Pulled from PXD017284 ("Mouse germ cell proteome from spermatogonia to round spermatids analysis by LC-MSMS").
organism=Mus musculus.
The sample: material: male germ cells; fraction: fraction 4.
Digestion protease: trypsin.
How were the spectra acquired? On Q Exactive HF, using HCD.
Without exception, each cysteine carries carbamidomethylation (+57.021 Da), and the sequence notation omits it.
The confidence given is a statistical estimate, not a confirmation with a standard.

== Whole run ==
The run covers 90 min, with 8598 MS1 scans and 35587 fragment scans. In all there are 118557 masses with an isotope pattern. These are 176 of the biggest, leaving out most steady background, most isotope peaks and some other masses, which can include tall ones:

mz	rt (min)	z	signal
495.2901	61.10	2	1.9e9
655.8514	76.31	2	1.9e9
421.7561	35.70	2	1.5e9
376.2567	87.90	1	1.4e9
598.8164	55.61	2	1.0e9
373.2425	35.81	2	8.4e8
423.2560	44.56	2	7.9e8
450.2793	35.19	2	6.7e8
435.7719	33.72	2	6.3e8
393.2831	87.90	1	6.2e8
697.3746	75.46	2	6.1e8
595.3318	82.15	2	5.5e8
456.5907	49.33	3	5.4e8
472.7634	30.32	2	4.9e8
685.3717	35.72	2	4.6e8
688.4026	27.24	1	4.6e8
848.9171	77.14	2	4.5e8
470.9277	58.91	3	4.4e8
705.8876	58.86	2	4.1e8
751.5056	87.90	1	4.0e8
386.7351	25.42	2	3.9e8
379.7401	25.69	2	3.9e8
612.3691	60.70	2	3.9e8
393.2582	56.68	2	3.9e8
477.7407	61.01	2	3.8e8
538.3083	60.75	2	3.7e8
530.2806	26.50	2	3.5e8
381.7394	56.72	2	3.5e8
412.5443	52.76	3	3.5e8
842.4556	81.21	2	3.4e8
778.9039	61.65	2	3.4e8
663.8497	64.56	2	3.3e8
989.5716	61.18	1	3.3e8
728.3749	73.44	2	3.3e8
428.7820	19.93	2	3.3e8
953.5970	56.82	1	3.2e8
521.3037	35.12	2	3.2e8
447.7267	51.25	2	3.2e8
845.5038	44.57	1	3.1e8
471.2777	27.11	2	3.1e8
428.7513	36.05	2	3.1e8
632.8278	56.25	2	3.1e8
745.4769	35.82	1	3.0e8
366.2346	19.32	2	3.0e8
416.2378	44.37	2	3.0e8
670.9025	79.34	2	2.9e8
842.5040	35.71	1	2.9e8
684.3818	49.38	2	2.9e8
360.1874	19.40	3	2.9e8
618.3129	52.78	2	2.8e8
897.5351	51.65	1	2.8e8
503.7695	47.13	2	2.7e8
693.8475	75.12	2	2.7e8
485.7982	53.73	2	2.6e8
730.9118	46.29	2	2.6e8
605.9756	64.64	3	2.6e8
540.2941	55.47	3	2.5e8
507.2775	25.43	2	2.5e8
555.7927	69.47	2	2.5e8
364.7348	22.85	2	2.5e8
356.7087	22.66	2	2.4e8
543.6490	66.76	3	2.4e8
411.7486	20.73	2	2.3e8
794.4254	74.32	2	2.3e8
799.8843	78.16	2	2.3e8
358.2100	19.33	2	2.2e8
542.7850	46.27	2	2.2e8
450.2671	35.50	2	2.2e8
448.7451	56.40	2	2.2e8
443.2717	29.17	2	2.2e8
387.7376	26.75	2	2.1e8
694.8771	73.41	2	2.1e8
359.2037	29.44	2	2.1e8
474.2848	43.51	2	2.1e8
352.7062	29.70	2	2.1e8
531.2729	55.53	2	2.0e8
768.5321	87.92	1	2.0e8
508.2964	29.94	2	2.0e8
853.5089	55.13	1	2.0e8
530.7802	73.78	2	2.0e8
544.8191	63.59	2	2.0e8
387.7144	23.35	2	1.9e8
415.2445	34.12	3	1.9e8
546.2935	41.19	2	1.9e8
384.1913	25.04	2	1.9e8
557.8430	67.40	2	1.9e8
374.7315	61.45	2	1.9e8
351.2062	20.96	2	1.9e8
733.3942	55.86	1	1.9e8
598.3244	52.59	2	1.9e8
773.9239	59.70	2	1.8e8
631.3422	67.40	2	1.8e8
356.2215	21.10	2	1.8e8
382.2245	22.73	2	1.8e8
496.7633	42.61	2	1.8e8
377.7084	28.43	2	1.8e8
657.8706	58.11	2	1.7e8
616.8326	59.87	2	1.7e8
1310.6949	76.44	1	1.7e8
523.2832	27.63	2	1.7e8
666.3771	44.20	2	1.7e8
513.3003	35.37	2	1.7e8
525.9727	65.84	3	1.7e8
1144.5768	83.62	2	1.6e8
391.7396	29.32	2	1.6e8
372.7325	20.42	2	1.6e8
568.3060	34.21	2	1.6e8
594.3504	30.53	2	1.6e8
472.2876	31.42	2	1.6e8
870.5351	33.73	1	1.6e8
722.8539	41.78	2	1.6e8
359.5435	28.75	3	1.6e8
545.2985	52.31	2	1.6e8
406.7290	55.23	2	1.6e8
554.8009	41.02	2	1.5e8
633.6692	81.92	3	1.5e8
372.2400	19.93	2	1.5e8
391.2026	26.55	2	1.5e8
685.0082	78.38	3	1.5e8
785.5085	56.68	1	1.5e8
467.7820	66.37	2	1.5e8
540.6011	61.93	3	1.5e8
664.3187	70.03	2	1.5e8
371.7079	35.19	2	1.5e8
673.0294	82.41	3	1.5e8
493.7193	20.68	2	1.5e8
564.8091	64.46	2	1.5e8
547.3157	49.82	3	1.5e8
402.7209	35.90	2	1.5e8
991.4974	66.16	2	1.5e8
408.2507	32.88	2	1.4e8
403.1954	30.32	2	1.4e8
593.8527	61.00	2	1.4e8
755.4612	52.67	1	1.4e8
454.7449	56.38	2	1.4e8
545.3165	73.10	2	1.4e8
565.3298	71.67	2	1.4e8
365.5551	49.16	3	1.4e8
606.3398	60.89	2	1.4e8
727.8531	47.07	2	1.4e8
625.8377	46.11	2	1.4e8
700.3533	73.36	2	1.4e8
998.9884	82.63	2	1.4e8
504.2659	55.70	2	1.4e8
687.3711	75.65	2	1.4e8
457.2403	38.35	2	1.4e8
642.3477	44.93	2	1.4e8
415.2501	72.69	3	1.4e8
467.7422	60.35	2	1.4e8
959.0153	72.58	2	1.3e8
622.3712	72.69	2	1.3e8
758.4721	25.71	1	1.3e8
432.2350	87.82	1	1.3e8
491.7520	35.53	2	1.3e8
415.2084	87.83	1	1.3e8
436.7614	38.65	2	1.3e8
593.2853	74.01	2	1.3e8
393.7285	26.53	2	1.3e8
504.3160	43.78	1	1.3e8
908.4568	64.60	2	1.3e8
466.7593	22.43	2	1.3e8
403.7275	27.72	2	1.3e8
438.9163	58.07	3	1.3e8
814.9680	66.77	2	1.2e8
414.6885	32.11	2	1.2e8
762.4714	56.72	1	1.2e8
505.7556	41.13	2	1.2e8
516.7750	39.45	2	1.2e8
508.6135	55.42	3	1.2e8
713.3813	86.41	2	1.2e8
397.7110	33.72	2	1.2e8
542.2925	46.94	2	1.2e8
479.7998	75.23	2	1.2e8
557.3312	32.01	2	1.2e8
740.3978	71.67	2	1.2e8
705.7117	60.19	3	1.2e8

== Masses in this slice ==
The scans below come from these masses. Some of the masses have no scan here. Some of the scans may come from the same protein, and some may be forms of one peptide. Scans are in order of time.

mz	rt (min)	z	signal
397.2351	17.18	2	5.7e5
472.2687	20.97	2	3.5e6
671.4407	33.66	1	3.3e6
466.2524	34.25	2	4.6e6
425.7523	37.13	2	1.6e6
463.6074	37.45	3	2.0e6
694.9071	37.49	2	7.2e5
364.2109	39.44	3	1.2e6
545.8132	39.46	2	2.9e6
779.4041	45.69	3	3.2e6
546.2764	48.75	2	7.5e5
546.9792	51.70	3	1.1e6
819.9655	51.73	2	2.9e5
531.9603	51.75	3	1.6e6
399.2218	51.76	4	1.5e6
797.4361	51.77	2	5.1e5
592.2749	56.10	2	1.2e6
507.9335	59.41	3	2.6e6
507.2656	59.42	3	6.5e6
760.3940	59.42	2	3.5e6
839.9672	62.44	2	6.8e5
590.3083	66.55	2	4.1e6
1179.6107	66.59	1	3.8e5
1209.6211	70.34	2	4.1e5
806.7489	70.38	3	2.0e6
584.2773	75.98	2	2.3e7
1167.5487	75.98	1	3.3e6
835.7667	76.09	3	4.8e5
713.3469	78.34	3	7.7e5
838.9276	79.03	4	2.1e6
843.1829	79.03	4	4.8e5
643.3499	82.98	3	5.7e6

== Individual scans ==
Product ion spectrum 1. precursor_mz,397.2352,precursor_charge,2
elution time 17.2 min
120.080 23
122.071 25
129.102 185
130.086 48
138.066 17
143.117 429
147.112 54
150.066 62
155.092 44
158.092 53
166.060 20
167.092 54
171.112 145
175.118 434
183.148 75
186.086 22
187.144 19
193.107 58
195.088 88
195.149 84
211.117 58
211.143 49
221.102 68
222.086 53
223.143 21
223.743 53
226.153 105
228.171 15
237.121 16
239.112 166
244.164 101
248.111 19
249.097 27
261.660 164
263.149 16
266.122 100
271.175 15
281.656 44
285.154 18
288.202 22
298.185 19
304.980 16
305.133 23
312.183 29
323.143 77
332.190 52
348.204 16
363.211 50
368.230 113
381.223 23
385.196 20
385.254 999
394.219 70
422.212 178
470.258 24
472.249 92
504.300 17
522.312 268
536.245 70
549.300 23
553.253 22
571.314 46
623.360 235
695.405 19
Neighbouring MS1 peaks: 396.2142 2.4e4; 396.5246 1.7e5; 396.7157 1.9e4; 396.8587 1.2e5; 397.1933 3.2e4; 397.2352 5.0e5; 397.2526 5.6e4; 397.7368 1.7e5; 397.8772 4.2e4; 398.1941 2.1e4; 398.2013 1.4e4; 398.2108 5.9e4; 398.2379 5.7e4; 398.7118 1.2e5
Fragment assignments: 143.117 [a2], 158.092 [y1-NH3], 171.112 [b2], 175.118 [y1], 183.148 [int. PI-CO], 211.117 [int. TH-CO], 211.143 [int. PI], 221.102 [int. TH-H2O], 239.112 [int. TH], 244.164 [a3], 261.660 [y4++], 271.175 [y2-NH3], 288.202 [y2], 312.183 [y5++], 368.230 [y3-NH3], 385.254 [y3], 504.300 [y4-H2O], 522.312 [y4], 623.360 [y5]
Best candidate: GLTHPIR, probability 99%
Protein: Glutathione S-transferase Mu 1 (Gstm1, P10649)

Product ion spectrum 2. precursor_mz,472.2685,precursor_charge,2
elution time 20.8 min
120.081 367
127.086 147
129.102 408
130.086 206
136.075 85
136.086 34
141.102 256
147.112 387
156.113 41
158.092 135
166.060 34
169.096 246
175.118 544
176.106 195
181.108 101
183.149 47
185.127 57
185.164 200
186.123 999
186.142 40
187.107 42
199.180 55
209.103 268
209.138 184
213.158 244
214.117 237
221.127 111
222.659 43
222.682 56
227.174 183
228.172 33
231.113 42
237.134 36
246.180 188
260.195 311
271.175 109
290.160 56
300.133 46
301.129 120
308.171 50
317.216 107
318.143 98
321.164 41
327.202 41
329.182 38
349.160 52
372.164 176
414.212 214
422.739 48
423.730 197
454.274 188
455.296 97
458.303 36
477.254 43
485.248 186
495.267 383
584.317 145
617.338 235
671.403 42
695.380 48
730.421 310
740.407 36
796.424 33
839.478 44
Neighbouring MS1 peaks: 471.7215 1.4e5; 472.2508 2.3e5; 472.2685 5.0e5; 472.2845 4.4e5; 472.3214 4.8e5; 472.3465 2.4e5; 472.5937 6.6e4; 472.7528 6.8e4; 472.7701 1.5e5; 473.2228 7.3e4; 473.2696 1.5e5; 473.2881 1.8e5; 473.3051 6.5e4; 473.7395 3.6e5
Fragment assignments: 129.102 [y1-H2O], 130.086 [y1-NH3], 136.075 [imm. Y], 147.112 [y1], 186.123 [a2], 214.117 [b2], 228.172 [y2-H2O], 246.180 [y2], 308.171 [int. HAV], 317.216 [y3], 327.202 [b3], 372.164 [int. YHA], 414.212 [int. IYH], 454.274 [y4], 485.248 [int. IYHA], 617.338 [y5], 730.421 [y6]
Best candidate: NVIYHAVK, probability 99%
Protein: Lysine-specific demethylase 3A (Kdm3a, Q6PCM1)

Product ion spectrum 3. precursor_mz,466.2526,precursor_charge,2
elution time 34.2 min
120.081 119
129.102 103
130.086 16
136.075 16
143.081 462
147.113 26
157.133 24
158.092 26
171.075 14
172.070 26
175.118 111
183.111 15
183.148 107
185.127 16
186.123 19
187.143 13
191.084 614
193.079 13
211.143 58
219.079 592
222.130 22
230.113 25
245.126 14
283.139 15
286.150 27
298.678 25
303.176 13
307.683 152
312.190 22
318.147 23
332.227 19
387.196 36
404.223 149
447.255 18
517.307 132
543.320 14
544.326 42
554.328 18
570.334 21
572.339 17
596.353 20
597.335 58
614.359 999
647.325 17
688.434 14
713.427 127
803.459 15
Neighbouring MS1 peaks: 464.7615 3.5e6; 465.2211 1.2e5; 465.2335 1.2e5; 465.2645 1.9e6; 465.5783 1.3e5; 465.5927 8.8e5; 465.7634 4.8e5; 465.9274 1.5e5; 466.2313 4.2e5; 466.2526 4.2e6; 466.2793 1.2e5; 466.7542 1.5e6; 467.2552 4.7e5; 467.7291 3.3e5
Fragment assignments: 158.092 [y1-NH3], 175.118 [y1], 183.148 [int. PL-CO], 191.084 [a2], 211.143 [int. PL], 219.079 [b2], 230.113 [int. TQ], 286.150 [y2-NH3], 298.678 [y5-H2O++], 303.176 [y2], 307.683 [y5++], 312.190 [int. PLT], 318.147 [b3], 387.196 [y3-NH3], 404.223 [y3], 517.307 [y4], 596.353 [y5-H2O], 597.335 [y5-NH3], 614.359 [y5], 713.427 [y6]
Best candidate: SMVPLTQR, probability 99%
Protein: EKC/KEOPS complex subunit Lage3 (Lage3, Q9CR70)

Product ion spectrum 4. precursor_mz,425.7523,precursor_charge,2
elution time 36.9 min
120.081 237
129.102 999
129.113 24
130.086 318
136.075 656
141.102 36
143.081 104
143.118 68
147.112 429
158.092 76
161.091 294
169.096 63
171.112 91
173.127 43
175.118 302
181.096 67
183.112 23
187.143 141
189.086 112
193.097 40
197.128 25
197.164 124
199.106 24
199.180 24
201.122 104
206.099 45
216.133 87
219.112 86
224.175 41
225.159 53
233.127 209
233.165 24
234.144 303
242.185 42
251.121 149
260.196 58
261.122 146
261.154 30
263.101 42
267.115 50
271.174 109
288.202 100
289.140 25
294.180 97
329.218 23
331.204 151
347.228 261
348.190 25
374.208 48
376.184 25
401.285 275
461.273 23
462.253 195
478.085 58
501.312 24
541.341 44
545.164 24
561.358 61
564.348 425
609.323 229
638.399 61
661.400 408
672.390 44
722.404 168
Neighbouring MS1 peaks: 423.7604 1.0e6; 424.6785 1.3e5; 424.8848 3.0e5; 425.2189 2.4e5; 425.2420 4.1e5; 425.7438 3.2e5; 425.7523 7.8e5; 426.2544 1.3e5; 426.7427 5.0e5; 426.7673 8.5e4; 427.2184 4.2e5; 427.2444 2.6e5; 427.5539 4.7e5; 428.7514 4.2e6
Fragment assignments: no ion series assigned
Best candidate: no confident match

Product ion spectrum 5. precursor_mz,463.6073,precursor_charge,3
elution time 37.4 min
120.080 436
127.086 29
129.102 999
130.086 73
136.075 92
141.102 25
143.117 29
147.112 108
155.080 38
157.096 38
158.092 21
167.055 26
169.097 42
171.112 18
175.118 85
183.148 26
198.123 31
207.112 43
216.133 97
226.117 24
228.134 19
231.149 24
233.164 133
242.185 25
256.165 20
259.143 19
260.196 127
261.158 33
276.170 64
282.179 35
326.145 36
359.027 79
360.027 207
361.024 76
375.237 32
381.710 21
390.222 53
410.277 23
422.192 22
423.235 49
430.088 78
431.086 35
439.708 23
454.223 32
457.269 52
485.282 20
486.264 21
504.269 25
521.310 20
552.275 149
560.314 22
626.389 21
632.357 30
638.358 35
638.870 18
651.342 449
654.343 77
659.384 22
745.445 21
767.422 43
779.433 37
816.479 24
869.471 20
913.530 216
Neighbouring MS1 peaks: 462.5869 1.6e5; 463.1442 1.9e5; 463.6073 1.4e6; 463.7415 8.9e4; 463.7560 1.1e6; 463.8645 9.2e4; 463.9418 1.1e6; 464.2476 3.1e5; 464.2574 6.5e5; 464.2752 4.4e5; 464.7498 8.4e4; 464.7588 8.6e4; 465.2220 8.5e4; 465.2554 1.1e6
Fragment assignments: 120.080 [imm. F], 129.102 [y1-H2O], 130.086 [y1-NH3], 147.112 [y1], 233.164 [a2], 242.185 [y2-H2O], 260.196 [y2], 261.158 [b2], 282.179 [int. PAL], 410.277 [int. KPAL], 457.269 [y8++], 504.269 [y4], 632.357 [y5], 654.343 [int. PALKED], 745.445 [y6], 816.479 [y7], 913.530 [y8]
Best candidate: LFSKPALKEDLK, probability 99%
Protein: Lysine-specific demethylase 3A (Kdm3a, Q6PCM1)

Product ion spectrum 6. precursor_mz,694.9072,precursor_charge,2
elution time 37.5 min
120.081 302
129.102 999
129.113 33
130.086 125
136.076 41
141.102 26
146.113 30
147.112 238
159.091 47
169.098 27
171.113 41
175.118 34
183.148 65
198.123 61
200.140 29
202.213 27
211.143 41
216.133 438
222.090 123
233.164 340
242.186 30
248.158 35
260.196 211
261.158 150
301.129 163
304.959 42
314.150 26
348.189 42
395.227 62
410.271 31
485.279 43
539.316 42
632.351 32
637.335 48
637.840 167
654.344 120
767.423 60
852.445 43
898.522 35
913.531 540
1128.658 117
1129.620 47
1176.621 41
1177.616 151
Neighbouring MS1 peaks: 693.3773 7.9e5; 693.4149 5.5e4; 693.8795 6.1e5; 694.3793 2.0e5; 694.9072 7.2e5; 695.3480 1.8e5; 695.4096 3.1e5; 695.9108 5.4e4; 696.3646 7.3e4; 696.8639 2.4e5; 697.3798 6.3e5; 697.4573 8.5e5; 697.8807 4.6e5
The same neutral mass as scan 5, at another charge and at about the same time. Recurring here: scan 5's b2, y1, y2 and y8.
Fragment assignments: 120.081 [imm. F], 129.102 [y1-H2O], 130.086 [y1-NH3], 141.102 [int. PA-CO], 147.112 [y1], 169.098 [int. PA], 198.123 [int. SK-H2O], 216.133 [int. SK], 233.164 [a2], 242.186 [y2-H2O], 260.196 [y2], 261.158 [b2], 348.189 [b3], 410.271 [int. KPAL], 539.316 [int. PALKE], 654.344 [int. PALKED], 913.531 [y8], 1128.658 [y10], 1129.620 [b10]
Best candidate: LFSKPALKEDLK, probability 99%
Protein: Lysine-specific demethylase 3A (Kdm3a, Q6PCM1)

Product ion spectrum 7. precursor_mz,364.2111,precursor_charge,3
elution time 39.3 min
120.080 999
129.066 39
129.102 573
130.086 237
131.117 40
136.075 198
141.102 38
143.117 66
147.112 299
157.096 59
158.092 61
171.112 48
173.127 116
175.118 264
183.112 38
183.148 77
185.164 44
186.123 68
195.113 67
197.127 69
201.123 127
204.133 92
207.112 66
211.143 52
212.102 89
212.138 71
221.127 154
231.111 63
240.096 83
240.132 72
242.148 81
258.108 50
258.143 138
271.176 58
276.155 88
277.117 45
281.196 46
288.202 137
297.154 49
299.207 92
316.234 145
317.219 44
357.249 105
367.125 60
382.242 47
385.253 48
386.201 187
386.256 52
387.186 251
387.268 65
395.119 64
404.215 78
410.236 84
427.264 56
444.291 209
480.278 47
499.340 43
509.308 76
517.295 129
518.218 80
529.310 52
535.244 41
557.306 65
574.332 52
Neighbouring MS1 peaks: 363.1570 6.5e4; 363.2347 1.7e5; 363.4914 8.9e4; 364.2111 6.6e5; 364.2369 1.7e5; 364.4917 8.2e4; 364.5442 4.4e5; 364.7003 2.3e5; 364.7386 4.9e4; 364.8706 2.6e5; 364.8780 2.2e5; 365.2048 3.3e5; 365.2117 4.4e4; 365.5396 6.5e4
Fragment assignments: 120.080 [imm. F], 129.102 [y1-H2O], 130.086 [y1-NH3], 141.102 [b3-H2O++], 143.117 [int. GI-CO], 147.112 [y1], 171.112 [int. GI], 186.123 [b2], 240.096 [int. QE-H2O], 242.148 [int. IQ], 258.108 [int. QE], 258.143 [y2-H2O], 276.155 [y2], 281.196 [b3-H2O], 299.207 [b3], 386.201 [y3-H2O], 387.186 [y3-NH3], 404.215 [y3], 410.236 [b4-NH3], 427.264 [b4], 517.295 [y4], 557.306 [b5-NH3], 574.332 [b5]
Best candidate: KGIQFLQEK, probability 99%
Protein: Golgi-specific brefeldin A-resistance guanine nucleotide exchange factor 1 (Gbf1, Q6DFZ1)

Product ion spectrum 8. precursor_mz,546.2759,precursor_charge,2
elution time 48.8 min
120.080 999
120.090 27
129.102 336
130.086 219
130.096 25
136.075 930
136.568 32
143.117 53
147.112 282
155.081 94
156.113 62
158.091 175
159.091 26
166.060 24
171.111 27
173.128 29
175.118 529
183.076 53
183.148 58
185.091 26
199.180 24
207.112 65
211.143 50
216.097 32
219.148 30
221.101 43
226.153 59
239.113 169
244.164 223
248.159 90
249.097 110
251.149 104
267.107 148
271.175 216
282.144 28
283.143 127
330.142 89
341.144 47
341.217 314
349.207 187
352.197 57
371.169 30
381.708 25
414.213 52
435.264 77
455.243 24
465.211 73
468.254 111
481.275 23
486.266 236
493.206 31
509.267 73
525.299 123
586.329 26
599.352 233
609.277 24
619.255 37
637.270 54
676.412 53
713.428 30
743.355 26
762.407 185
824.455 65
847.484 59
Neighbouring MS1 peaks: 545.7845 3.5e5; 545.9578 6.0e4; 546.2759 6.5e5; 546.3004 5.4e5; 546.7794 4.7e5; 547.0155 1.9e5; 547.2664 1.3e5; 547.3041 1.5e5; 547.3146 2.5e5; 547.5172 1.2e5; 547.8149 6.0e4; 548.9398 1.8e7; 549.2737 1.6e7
Fragment assignments: 120.080 [imm. F], 129.102 [y1-H2O], 130.086 [y1-NH3], 136.075 [imm. Y], 147.112 [y1], 155.081 [a2], 183.076 [b2], 221.101 [int. HT-H2O], 239.113 [int. HT], 248.159 [y2], 251.149 [int. LH], 330.142 [b3], 349.207 [y3], 352.197 [int. LHT], 381.708 [y6++], 414.213 [int. YLH], 455.243 [y7++], 465.211 [a4], 468.254 [y4-H2O], 486.266 [y4], 493.206 [b4], 599.352 [y5], 743.355 [b6], 762.407 [y6]
Best candidate: (pyro)-QAFYLHTTK, probability 99%
Protein: Metastasis-associated protein MTA1 (Mta1, Q8K4B0)

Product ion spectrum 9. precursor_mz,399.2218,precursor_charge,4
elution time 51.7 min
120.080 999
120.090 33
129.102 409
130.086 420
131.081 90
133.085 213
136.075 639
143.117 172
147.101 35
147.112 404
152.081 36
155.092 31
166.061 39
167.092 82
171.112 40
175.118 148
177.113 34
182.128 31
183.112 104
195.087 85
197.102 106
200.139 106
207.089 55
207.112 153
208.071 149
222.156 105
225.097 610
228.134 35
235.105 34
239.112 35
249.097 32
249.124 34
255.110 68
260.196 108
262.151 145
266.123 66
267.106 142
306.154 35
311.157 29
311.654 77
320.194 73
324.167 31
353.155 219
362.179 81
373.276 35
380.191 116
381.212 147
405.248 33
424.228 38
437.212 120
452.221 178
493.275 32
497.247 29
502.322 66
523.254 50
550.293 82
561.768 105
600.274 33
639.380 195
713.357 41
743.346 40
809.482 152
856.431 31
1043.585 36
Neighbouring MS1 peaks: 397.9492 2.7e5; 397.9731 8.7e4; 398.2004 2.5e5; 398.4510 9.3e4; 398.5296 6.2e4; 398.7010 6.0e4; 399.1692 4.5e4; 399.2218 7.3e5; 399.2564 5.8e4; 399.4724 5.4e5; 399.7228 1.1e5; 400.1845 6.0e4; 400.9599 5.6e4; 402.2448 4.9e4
Fragment assignments: 129.102 [y1-H2O], 130.086 [y1-NH3], 136.075 [imm. Y], 147.112 [y1], 260.196 [y2], 306.154 [b3-H2O], 320.194 [y5++], 324.167 [b3], 353.155 [int. SHQ], 362.179 [int. LHE-H2O], 373.276 [y3], 380.191 [int. LHE], 405.248 [y7++], 424.228 [a4], 437.212 [int. GLHE], 452.221 [b4], 493.275 [int. LHEL], 502.322 [y4], 639.380 [y5], 809.482 [y7], 1043.585 [y9]
Best candidate: VSHQVAYGLHELLK, probability 99%
Protein: Golgi-specific brefeldin A-resistance guanine nucleotide exchange factor 1 (Gbf1, Q6DFZ1)

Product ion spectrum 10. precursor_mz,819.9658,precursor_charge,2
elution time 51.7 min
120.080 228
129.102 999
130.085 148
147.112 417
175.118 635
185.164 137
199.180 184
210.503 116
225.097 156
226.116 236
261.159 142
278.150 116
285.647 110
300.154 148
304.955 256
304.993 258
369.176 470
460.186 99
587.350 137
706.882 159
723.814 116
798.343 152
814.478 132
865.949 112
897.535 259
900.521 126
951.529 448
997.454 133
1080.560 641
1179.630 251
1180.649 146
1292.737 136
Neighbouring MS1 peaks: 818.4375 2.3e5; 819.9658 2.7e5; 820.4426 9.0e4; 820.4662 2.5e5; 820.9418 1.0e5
Fragment assignments: 120.080 [imm. F], 175.118 [y1], 587.350 [y5], 814.478 [y7], 951.529 [y8], 1080.560 [y9], 1179.630 [y10], 1292.737 [y11]
Best candidate: KAFLVEHNLVLAER, probability 99%
Protein: Lysine-specific demethylase 3A (Kdm3a, Q6PCM1)

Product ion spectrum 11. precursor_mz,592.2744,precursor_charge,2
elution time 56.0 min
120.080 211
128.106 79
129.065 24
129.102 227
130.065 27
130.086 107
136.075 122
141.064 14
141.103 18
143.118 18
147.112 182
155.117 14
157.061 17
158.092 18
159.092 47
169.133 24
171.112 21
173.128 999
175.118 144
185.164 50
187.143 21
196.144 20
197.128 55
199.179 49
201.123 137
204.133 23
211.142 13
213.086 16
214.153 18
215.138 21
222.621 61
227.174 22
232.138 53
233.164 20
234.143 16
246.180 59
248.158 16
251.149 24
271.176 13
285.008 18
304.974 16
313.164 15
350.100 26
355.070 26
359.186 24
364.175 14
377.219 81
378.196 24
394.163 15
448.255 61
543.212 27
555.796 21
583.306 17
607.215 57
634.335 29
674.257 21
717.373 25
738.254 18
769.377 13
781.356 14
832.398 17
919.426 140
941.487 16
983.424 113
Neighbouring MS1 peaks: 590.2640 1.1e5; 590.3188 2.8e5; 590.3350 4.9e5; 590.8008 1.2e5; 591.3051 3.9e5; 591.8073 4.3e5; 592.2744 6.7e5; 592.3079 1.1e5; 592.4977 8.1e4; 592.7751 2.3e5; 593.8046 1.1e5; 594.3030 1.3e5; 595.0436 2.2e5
Fragment assignments: 129.102 [y1-H2O], 130.086 [y1-NH3], 147.112 [y1], 159.092 [imm. W], 173.128 [a2], 201.123 [b2], 246.180 [y2], 350.100 [int. SDM(ox)], 377.219 [y3], 448.255 [y4], 634.335 [y5], 717.373 [y6-CH4SO], 832.398 [y7-CH4SO], 919.426 [y8-CH4SO], 983.424 [y8]
Best candidate: SISDM(ox)WAMVK, probability 99%
Protein: Nuclear pore complex protein Nup93 (Nup93, Q8BJ71)

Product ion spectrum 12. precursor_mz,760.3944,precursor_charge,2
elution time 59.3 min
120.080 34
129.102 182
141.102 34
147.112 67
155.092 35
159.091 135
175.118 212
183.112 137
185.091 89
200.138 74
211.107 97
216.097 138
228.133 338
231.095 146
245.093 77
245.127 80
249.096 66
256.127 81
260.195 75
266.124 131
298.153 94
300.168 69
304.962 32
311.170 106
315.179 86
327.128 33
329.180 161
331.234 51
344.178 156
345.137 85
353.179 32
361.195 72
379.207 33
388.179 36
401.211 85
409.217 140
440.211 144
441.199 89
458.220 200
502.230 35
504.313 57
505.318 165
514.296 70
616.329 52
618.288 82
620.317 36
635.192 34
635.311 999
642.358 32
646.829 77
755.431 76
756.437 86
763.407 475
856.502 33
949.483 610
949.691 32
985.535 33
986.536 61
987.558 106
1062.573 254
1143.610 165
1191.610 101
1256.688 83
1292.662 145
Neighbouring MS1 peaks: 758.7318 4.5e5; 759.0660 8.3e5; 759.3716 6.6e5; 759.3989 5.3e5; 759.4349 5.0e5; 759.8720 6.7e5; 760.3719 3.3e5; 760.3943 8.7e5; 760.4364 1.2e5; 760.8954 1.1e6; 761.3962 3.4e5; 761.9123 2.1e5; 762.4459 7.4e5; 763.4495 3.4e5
Fragment assignments: 120.080 [imm. F], 159.091 [imm. W], 175.118 [y1], 200.138 [a2], 211.107 [b2-NH3], 216.097 [int. NT], 228.133 [b2], 231.095 [int. TE], 300.168 [int. LW], 311.170 [b3-H2O], 315.179 [int. WK], 327.128 [int. NTE-H2O], 329.180 [b3], 344.178 [int. TEL], 345.137 [int. NTE], 409.217 [y3], 440.211 [b4-H2O], 441.199 [b4-NH3], 458.220 [b4], 618.288 [y5-NH3], 635.311 [y5], 646.829 [y10++], 763.407 [y6], 949.483 [y7], 1062.573 [y8], 1191.610 [y9], 1292.662 [y10]
Best candidate: LNTELWKPESFR, probability 99%
Protein: Lysine-specific demethylase 3A (Kdm3a, Q6PCM1)

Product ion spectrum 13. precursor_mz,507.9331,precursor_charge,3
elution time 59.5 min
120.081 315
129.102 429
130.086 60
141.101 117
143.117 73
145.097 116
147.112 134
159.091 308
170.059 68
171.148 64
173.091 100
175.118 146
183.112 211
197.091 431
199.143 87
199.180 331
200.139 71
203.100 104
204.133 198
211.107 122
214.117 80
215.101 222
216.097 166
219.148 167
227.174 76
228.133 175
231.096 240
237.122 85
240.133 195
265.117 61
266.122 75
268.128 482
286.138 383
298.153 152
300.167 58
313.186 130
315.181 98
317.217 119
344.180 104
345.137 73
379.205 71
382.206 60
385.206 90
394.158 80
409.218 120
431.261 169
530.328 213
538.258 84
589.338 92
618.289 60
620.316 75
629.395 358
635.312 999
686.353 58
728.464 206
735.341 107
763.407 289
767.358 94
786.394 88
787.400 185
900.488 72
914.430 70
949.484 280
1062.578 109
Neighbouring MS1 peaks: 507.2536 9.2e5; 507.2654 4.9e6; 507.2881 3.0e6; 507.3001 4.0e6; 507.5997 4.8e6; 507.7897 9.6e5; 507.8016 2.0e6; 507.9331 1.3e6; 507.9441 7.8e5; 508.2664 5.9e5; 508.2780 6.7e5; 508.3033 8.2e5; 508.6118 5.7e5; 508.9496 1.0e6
Fragment assignments: 120.081 [imm. F], 159.091 [imm. W], 175.118 [y1], 200.139 [a2], 211.107 [b2-NH3], 228.133 [b2], 344.180 [int. TEL], 345.137 [int. NTE], 382.206 [y6++], 409.218 [y3], 538.258 [y4], 618.289 [y5-NH3], 635.312 [y5], 763.407 [y6], 949.484 [y7]
Best candidate: LNTELWKPESFR as its M+2 isotope, probability 99%
Protein: Lysine-specific demethylase 3A (Kdm3a, Q6PCM1)

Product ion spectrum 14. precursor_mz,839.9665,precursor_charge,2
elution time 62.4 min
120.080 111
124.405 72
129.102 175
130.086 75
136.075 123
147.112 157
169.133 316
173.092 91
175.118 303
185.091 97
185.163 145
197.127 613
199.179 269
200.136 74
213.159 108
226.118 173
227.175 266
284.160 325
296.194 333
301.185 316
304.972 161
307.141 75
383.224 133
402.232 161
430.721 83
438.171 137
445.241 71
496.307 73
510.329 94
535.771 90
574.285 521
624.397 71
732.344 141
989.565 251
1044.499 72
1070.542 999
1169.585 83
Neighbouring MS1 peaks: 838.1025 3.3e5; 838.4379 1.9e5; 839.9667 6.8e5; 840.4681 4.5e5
Fragment assignments: 129.102 [y1-H2O], 130.086 [y1-NH3], 147.112 [y1], 169.133 [int. PV-CO], 185.091 [int. SP], 197.127 [int. PV], 199.179 [a2], 226.118 [int. PQ], 227.175 [b2], 284.160 [int. SPV], 296.194 [b3-H2O], 383.224 [int. SPVV], 510.329 [b5], 535.771 [y10++], 574.285 [y5], 732.344 [y7], 1070.542 [y10]
Best candidate: LLSPVVPQISAPQSN(deam)K, probability 90%
Protein: Nuclear pore complex protein Nup93 (Nup93, Q8BJ71)

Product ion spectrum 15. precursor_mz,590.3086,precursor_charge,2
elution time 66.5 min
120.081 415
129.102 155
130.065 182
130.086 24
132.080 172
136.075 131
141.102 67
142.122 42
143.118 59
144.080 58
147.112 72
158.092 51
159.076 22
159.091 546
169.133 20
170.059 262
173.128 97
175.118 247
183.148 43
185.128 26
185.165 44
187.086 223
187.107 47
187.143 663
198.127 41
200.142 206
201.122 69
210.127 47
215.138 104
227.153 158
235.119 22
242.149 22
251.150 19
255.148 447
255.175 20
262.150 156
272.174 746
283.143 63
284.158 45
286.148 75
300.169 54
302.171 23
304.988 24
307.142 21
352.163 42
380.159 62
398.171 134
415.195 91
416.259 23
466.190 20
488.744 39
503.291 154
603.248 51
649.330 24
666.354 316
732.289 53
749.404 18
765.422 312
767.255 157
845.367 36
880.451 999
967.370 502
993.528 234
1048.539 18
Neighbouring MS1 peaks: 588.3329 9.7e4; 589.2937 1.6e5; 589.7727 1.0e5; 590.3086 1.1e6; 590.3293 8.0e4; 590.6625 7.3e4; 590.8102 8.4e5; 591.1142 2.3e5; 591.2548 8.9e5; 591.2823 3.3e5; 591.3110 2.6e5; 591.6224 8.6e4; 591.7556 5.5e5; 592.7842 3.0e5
Fragment assignments: 136.075 [imm. Y], 158.092 [y1-NH3], 159.091 [imm. W], 173.128 [int. SL-CO], 175.118 [y1], 201.122 [int. SL], 242.149 [int. LQ], 272.174 [a2], 286.148 [y2-NH3], 300.169 [b2], 415.195 [b3], 416.259 [y3], 503.291 [y4], 649.330 [y5-NH3], 666.354 [y5], 765.422 [y6], 880.451 [y7], 993.528 [y8]
Best candidate: WIDVYSLQR, probability 99%
Protein: Lysine-specific demethylase 3A (Kdm3a, Q6PCM1)

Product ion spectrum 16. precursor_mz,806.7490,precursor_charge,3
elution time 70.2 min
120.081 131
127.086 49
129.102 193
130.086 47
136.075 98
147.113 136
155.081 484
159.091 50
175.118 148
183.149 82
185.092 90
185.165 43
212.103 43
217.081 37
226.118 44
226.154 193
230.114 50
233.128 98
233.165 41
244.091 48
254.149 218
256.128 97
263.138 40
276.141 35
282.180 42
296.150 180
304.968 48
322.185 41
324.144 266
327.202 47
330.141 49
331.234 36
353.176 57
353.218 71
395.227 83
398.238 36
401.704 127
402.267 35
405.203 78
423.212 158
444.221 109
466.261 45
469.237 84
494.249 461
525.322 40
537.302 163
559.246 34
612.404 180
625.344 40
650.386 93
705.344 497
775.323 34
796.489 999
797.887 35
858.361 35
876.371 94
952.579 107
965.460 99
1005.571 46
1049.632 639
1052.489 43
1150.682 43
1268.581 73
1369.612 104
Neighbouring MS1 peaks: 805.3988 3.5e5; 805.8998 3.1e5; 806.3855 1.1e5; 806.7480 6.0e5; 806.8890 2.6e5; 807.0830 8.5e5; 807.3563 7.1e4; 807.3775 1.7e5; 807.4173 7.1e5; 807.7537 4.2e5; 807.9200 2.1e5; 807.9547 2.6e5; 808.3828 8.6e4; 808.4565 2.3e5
Fragment assignments: 127.086 [int. PG-CO], 129.102 [y1-H2O], 130.086 [y1-NH3], 136.075 [imm. Y], 147.113 [y1], 155.081 [int. PG], 159.091 [imm. W], 185.092 [int. PS], 212.103 [int. PGG], 217.081 [int. SE], 226.118 [int. APG], 254.149 [int. PGV], 256.128 [int. TPG], 282.180 [int. PIA], 324.144 [b2], 331.234 [y3], 353.176 [b7++], 353.218 [int. PIAA], 395.227 [int. PSPI], 401.704 [b8++], 402.267 [y4], 405.203 [b3-H2O], 423.212 [b3], 466.261 [int. PSPIA], 494.249 [b4], 525.322 [y11++], 537.302 [int. PSPIAA], 559.246 [int. PGGPYS], 612.404 [y6], 705.344 [b7], 796.489 [y8], 952.579 [y10], 965.460 [b9], 1049.632 [y11], 1052.489 [b10], 1150.682 [y12], 1369.612 [b13]
Best candidate: HWVAPGGPYSSETPGVPSPIAALK, probability 99%
Protein: Interferon regulatory factor 2-binding protein 1 (Irf2bp1, Q8R3Y8)

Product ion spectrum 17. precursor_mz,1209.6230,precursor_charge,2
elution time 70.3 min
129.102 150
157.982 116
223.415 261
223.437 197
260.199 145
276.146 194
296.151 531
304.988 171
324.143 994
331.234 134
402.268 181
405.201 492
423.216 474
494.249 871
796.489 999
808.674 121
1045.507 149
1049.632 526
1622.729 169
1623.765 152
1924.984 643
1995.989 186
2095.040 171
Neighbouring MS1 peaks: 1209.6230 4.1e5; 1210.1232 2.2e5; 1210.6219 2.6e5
The same neutral mass as scan 16, in a different charge state and at about the same time. The peaks in common include that scan's b2, b3, b4, y3, y4, y8 and y11.
Fragment assignments: 129.102 [y1-H2O], 260.199 [y2], 296.151 [a2], 324.143 [b2], 331.234 [y3], 402.268 [y4], 405.201 [b3-H2O], 423.216 [b3], 494.249 [b4], 796.489 [y8], 1049.632 [y11], 1622.729 [b16], 1924.984 [y20]
Best candidate: HWVAPGGPYSSETPGVPSPIAALK, probability 90%
Protein: Interferon regulatory factor 2-binding protein 1 (Irf2bp1, Q8R3Y8)

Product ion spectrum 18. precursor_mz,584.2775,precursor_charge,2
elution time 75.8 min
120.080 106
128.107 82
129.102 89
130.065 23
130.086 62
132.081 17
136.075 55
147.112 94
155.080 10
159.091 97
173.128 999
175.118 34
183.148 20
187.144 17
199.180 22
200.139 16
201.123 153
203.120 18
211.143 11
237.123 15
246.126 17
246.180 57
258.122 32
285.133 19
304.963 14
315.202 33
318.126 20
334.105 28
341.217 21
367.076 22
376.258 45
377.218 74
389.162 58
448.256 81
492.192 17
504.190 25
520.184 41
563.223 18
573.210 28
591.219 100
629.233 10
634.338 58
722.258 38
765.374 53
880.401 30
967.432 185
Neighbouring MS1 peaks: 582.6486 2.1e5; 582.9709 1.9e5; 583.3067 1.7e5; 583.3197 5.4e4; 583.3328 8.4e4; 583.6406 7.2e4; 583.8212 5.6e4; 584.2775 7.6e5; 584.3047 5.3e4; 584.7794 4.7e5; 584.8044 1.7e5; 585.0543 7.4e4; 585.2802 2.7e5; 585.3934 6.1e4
Relative to scan 11, the neutral mass is about 15.99 Da lighter. Shared peaks include scan 11's b2, y1, y2, y3, y4 and y5. Shifted by that mass: scan 11's y8 to 967.432.
Fragment assignments: 129.102 [y1-H2O], 130.086 [y1-NH3], 147.112 [y1], 159.091 [imm. W], 173.128 [a2], 201.123 [b2], 246.180 [y2], 258.122 [int. WA], 318.126 [int. MW], 334.105 [int. SDM], 377.218 [y3], 389.162 [int. MWA], 448.256 [y4], 504.190 [int. DMWA], 520.184 [int. SDMW], 634.338 [y5], 765.374 [y6], 880.401 [y7], 967.432 [y8]
Best candidate: SISDMWAMVK, probability 99%
Protein: Nuclear pore complex protein Nup93 (Nup93, Q8BJ71)

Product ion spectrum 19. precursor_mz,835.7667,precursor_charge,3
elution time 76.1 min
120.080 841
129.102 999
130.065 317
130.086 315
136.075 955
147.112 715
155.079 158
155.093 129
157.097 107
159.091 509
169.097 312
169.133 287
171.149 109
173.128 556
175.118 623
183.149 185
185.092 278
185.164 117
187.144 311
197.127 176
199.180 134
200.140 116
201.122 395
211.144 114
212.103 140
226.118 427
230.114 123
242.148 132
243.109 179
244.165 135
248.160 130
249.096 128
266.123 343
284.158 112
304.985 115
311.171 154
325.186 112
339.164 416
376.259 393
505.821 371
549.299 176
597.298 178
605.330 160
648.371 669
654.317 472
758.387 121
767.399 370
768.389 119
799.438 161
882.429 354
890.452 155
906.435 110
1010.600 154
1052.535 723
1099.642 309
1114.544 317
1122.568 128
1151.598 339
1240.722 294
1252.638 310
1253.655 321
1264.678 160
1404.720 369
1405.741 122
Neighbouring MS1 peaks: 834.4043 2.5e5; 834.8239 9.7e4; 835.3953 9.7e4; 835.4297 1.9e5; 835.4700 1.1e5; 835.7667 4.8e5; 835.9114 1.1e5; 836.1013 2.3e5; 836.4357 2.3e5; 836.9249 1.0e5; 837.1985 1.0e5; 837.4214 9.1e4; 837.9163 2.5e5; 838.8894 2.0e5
Fragment assignments: 129.102 [y1-H2O], 130.086 [y1-NH3], 136.075 [imm. Y], 147.112 [y1], 155.079 [b2], 248.160 [y2], 311.171 [a4], 339.164 [b4], 549.299 [b6], 597.298 [y5], 648.371 [b7], 654.317 [y6], 767.399 [y7], 882.429 [y8], 1052.535 [y10], 1122.568 [b11-H2O], 1151.598 [y11], 1252.638 [y12], 1253.655 [b12]
Best candidate: PGPSPLVNQYSLTVGLDLGPHDTK, probability 99%
Protein: Golgi-specific brefeldin A-resistance guanine nucleotide exchange factor 1 (Gbf1, Q6DFZ1)

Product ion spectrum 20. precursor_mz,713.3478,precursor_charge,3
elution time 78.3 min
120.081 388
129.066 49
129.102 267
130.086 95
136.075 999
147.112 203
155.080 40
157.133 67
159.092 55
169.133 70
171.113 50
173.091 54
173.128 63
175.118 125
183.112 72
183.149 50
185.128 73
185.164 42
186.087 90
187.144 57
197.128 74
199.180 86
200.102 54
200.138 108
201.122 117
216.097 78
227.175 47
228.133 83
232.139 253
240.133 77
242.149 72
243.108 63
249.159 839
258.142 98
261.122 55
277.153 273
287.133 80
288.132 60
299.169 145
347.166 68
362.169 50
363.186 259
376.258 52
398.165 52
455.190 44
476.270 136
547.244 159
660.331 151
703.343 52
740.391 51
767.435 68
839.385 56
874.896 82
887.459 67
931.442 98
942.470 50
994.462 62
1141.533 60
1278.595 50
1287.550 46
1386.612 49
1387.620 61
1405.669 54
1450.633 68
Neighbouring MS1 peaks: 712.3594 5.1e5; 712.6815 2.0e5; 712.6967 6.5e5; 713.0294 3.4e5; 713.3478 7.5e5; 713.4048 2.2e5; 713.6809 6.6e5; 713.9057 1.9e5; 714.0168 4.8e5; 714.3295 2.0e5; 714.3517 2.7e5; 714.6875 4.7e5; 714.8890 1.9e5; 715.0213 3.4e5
Fragment assignments: 120.081 [imm. F], 129.102 [y1-H2O], 130.086 [y1-NH3], 136.075 [imm. Y], 147.112 [y1], 157.133 [int. LA-CO], 171.113 [int. IG], 173.091 [y3-H2O++], 173.128 [int. IS-CO], 183.112 [int. IS-H2O], 185.128 [int. LA], 186.087 [int. AN], 199.180 [int. IL-CO], 200.138 [int. NI-CO], 201.122 [int. IS], 227.175 [int. IL], 228.133 [int. NI], 249.159 [a2], 258.142 [y2-H2O], 277.153 [b2], 299.169 [int. LAN], 363.186 [y3], 476.270 [y4], 839.385 [y14++], 874.896 [y15++], 931.442 [y16++], 994.462 [y8], 1141.533 [y9], 1278.595 [y10], 1450.633 [y12]
Best candidate: YILANIGDHFCQMVISEK, probability 99%
Protein: Lysine-specific demethylase 3A (Kdm3a, Q6PCM1)

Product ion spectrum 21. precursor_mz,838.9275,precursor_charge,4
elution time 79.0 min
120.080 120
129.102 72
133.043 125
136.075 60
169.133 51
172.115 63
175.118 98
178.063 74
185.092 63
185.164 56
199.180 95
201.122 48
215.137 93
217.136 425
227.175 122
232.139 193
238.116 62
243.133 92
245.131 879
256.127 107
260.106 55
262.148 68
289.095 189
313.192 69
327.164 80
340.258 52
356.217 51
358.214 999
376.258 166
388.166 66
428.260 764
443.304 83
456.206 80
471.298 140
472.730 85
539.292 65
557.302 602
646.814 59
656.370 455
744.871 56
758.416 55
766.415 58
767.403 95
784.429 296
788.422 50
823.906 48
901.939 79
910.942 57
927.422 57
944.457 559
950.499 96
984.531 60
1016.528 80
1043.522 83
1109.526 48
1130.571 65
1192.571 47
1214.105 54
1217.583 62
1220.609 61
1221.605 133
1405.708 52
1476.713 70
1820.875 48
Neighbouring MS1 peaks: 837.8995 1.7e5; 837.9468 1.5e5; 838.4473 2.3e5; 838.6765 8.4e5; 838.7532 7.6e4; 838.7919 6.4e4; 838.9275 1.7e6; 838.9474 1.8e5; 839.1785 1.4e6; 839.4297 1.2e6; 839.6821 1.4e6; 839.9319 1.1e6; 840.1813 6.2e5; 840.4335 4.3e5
Fragment assignments: 133.043 [imm. C(cam)], 175.118 [y1], 185.092 [int. PS], 199.180 [int. LL-CO], 215.137 [int. IT], 217.136 [a2], 227.175 [int. LL], 232.139 [y2], 238.116 [int. PSA-H2O], 245.131 [b2], 256.127 [int. PSA], 260.106 [int. VC], 289.095 [int. CQ], 327.164 [int. PSAA], 340.258 [int. LLL], 358.214 [b3], 388.166 [int. VCQ], 428.260 [y4], 443.304 [a4], 456.206 [int. PSAAE], 471.298 [b4], 472.730 [y8++], 539.292 [y5-H2O], 557.302 [y5], 656.370 [y6], 766.415 [y7-H2O], 767.403 [y7-NH3], 784.429 [y7], 944.457 [y8], 1043.522 [y9], 1217.583 [y11], 1476.713 [y14]
Best candidate: MLLLPSAAEGQGTAITHALTSASSVCQVEPVGR as its M+1 isotope, probability 90%
Protein: DnaJ homolog subfamily C member 2 (Dnajc2, P54103)

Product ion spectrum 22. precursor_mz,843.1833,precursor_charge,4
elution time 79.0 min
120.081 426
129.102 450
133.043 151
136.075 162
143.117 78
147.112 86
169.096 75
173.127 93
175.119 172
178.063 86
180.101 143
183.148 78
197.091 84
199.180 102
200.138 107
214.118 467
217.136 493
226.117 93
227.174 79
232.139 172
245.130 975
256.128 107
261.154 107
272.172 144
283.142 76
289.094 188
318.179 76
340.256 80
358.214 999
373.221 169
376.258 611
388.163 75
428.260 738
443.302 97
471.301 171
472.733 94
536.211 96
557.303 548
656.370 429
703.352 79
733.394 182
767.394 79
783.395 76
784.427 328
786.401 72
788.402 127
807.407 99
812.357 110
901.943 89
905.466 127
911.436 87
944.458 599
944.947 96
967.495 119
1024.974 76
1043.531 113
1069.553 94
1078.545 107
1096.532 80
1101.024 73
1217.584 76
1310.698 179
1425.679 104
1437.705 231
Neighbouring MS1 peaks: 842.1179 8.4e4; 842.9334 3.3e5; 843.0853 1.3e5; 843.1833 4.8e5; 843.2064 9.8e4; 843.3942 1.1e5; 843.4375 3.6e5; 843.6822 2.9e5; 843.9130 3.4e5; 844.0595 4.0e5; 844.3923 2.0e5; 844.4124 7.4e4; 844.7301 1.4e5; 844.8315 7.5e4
Fragment assignments: 133.043 [imm. C(cam)], 175.119 [y1], 199.180 [int. LL-CO], 217.136 [a2], 227.174 [int. LL], 232.139 [y2], 245.130 [b2], 289.094 [int. CQ], 340.256 [int. LLL], 358.214 [b3], 388.163 [int. VCQ], 428.260 [y4], 443.302 [a4], 471.301 [b4], 472.733 [y8++], 557.303 [y5], 656.370 [y6], 767.394 [y7-NH3], 784.427 [y7], 944.458 [y8], 1043.531 [y9], 1217.584 [y11]
Best candidate: MLLLP(ox)SAAEGQGTAITHALTSASSVCQVEPVGR as its M+2 isotope, probability 80%; MLLLPSAAEGQGTAITH(ox)ALTSASSVCQVEPVGR as its M+2 isotope, probability 10%
Protein: DnaJ homolog subfamily C member 2 (Dnajc2, P54103)

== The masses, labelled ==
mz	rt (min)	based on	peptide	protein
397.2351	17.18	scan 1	GLTHPIR	Gstm1
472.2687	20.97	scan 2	NVIYHAVK	Kdm3a
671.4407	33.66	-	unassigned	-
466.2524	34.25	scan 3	SMVPLTQR	Lage3
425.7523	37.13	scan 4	unassigned	-
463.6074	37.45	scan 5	LFSKPALKEDLK	Kdm3a
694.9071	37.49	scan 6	LFSKPALKEDLK	Kdm3a
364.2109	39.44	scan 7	KGIQFLQEK	Gbf1
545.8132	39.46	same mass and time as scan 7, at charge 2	KGIQFLQEK	Gbf1
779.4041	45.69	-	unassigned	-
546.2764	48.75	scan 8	(pyro)-QAFYLHTTK	Mta1
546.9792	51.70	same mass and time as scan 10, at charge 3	KAFLVEHNLVLAER	Kdm3a
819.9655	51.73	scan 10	KAFLVEHNLVLAER	Kdm3a
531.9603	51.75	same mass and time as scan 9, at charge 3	VSHQVAYGLHELLK	Gbf1
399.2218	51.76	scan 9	VSHQVAYGLHELLK	Gbf1
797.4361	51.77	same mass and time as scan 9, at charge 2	VSHQVAYGLHELLK	Gbf1
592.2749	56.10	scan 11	SISDM(ox)WAMVK	Nup93
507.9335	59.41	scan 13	LNTELWKPESFR as its M+2 isotope	Kdm3a
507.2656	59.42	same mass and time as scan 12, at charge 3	LNTELWKPESFR	Kdm3a
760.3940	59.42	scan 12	LNTELWKPESFR	Kdm3a
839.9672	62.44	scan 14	LLSPVVPQISAPQSN(deam)K	Nup93
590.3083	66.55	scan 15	WIDVYSLQR	Kdm3a
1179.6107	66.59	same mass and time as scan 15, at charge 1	WIDVYSLQR	Kdm3a
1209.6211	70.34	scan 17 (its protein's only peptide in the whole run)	HWVAPGGPYSSETPGVPSPIAALK	Irf2bp1 (rests on one peptide)
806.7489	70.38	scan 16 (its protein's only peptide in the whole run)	HWVAPGGPYSSETPGVPSPIAALK	Irf2bp1 (rests on one peptide)
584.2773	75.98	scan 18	SISDMWAMVK	Nup93
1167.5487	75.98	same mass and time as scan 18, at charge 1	SISDMWAMVK	Nup93
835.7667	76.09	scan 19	PGPSPLVNQYSLTVGLDLGPHDTK	Gbf1
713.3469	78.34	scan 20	YILANIGDHFCQMVISEK	Kdm3a
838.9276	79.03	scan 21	MLLLPSAAEGQGTAITHALTSASSVCQVEPVGR as its M+1 isotope	Dnajc2
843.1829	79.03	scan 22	MLLLP(ox)SAAEGQGTAITHALTSASSVCQVEPVGR as its M+2 isotope (site uncertain)	Dnajc2
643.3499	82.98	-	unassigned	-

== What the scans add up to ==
- Scans 2, 5, 6, 10, 12, 13, 15 and 20: 6 peptides of Lysine-specific demethylase 3A (Kdm3a, Q6PCM1). These scans cover residues 77-99, 620-637, 760-771, 985-996 and 1300-1307 of its 1323 residues.
- Scans 7, 9 and 19: 3 peptides of Golgi-specific brefeldin A-resistance guanine nucleotide exchange factor 1 (Gbf1, Q6DFZ1). These scans cover residues 716-724, 1238-1251 and 1366-1389 of its 1861 residues.
- Scans 11, 14 and 18: 2 peptides of Nuclear pore complex protein Nup93 (Nup93, Q8BJ71). These scans cover residues 219-228 and 645-660 of its 819 residues.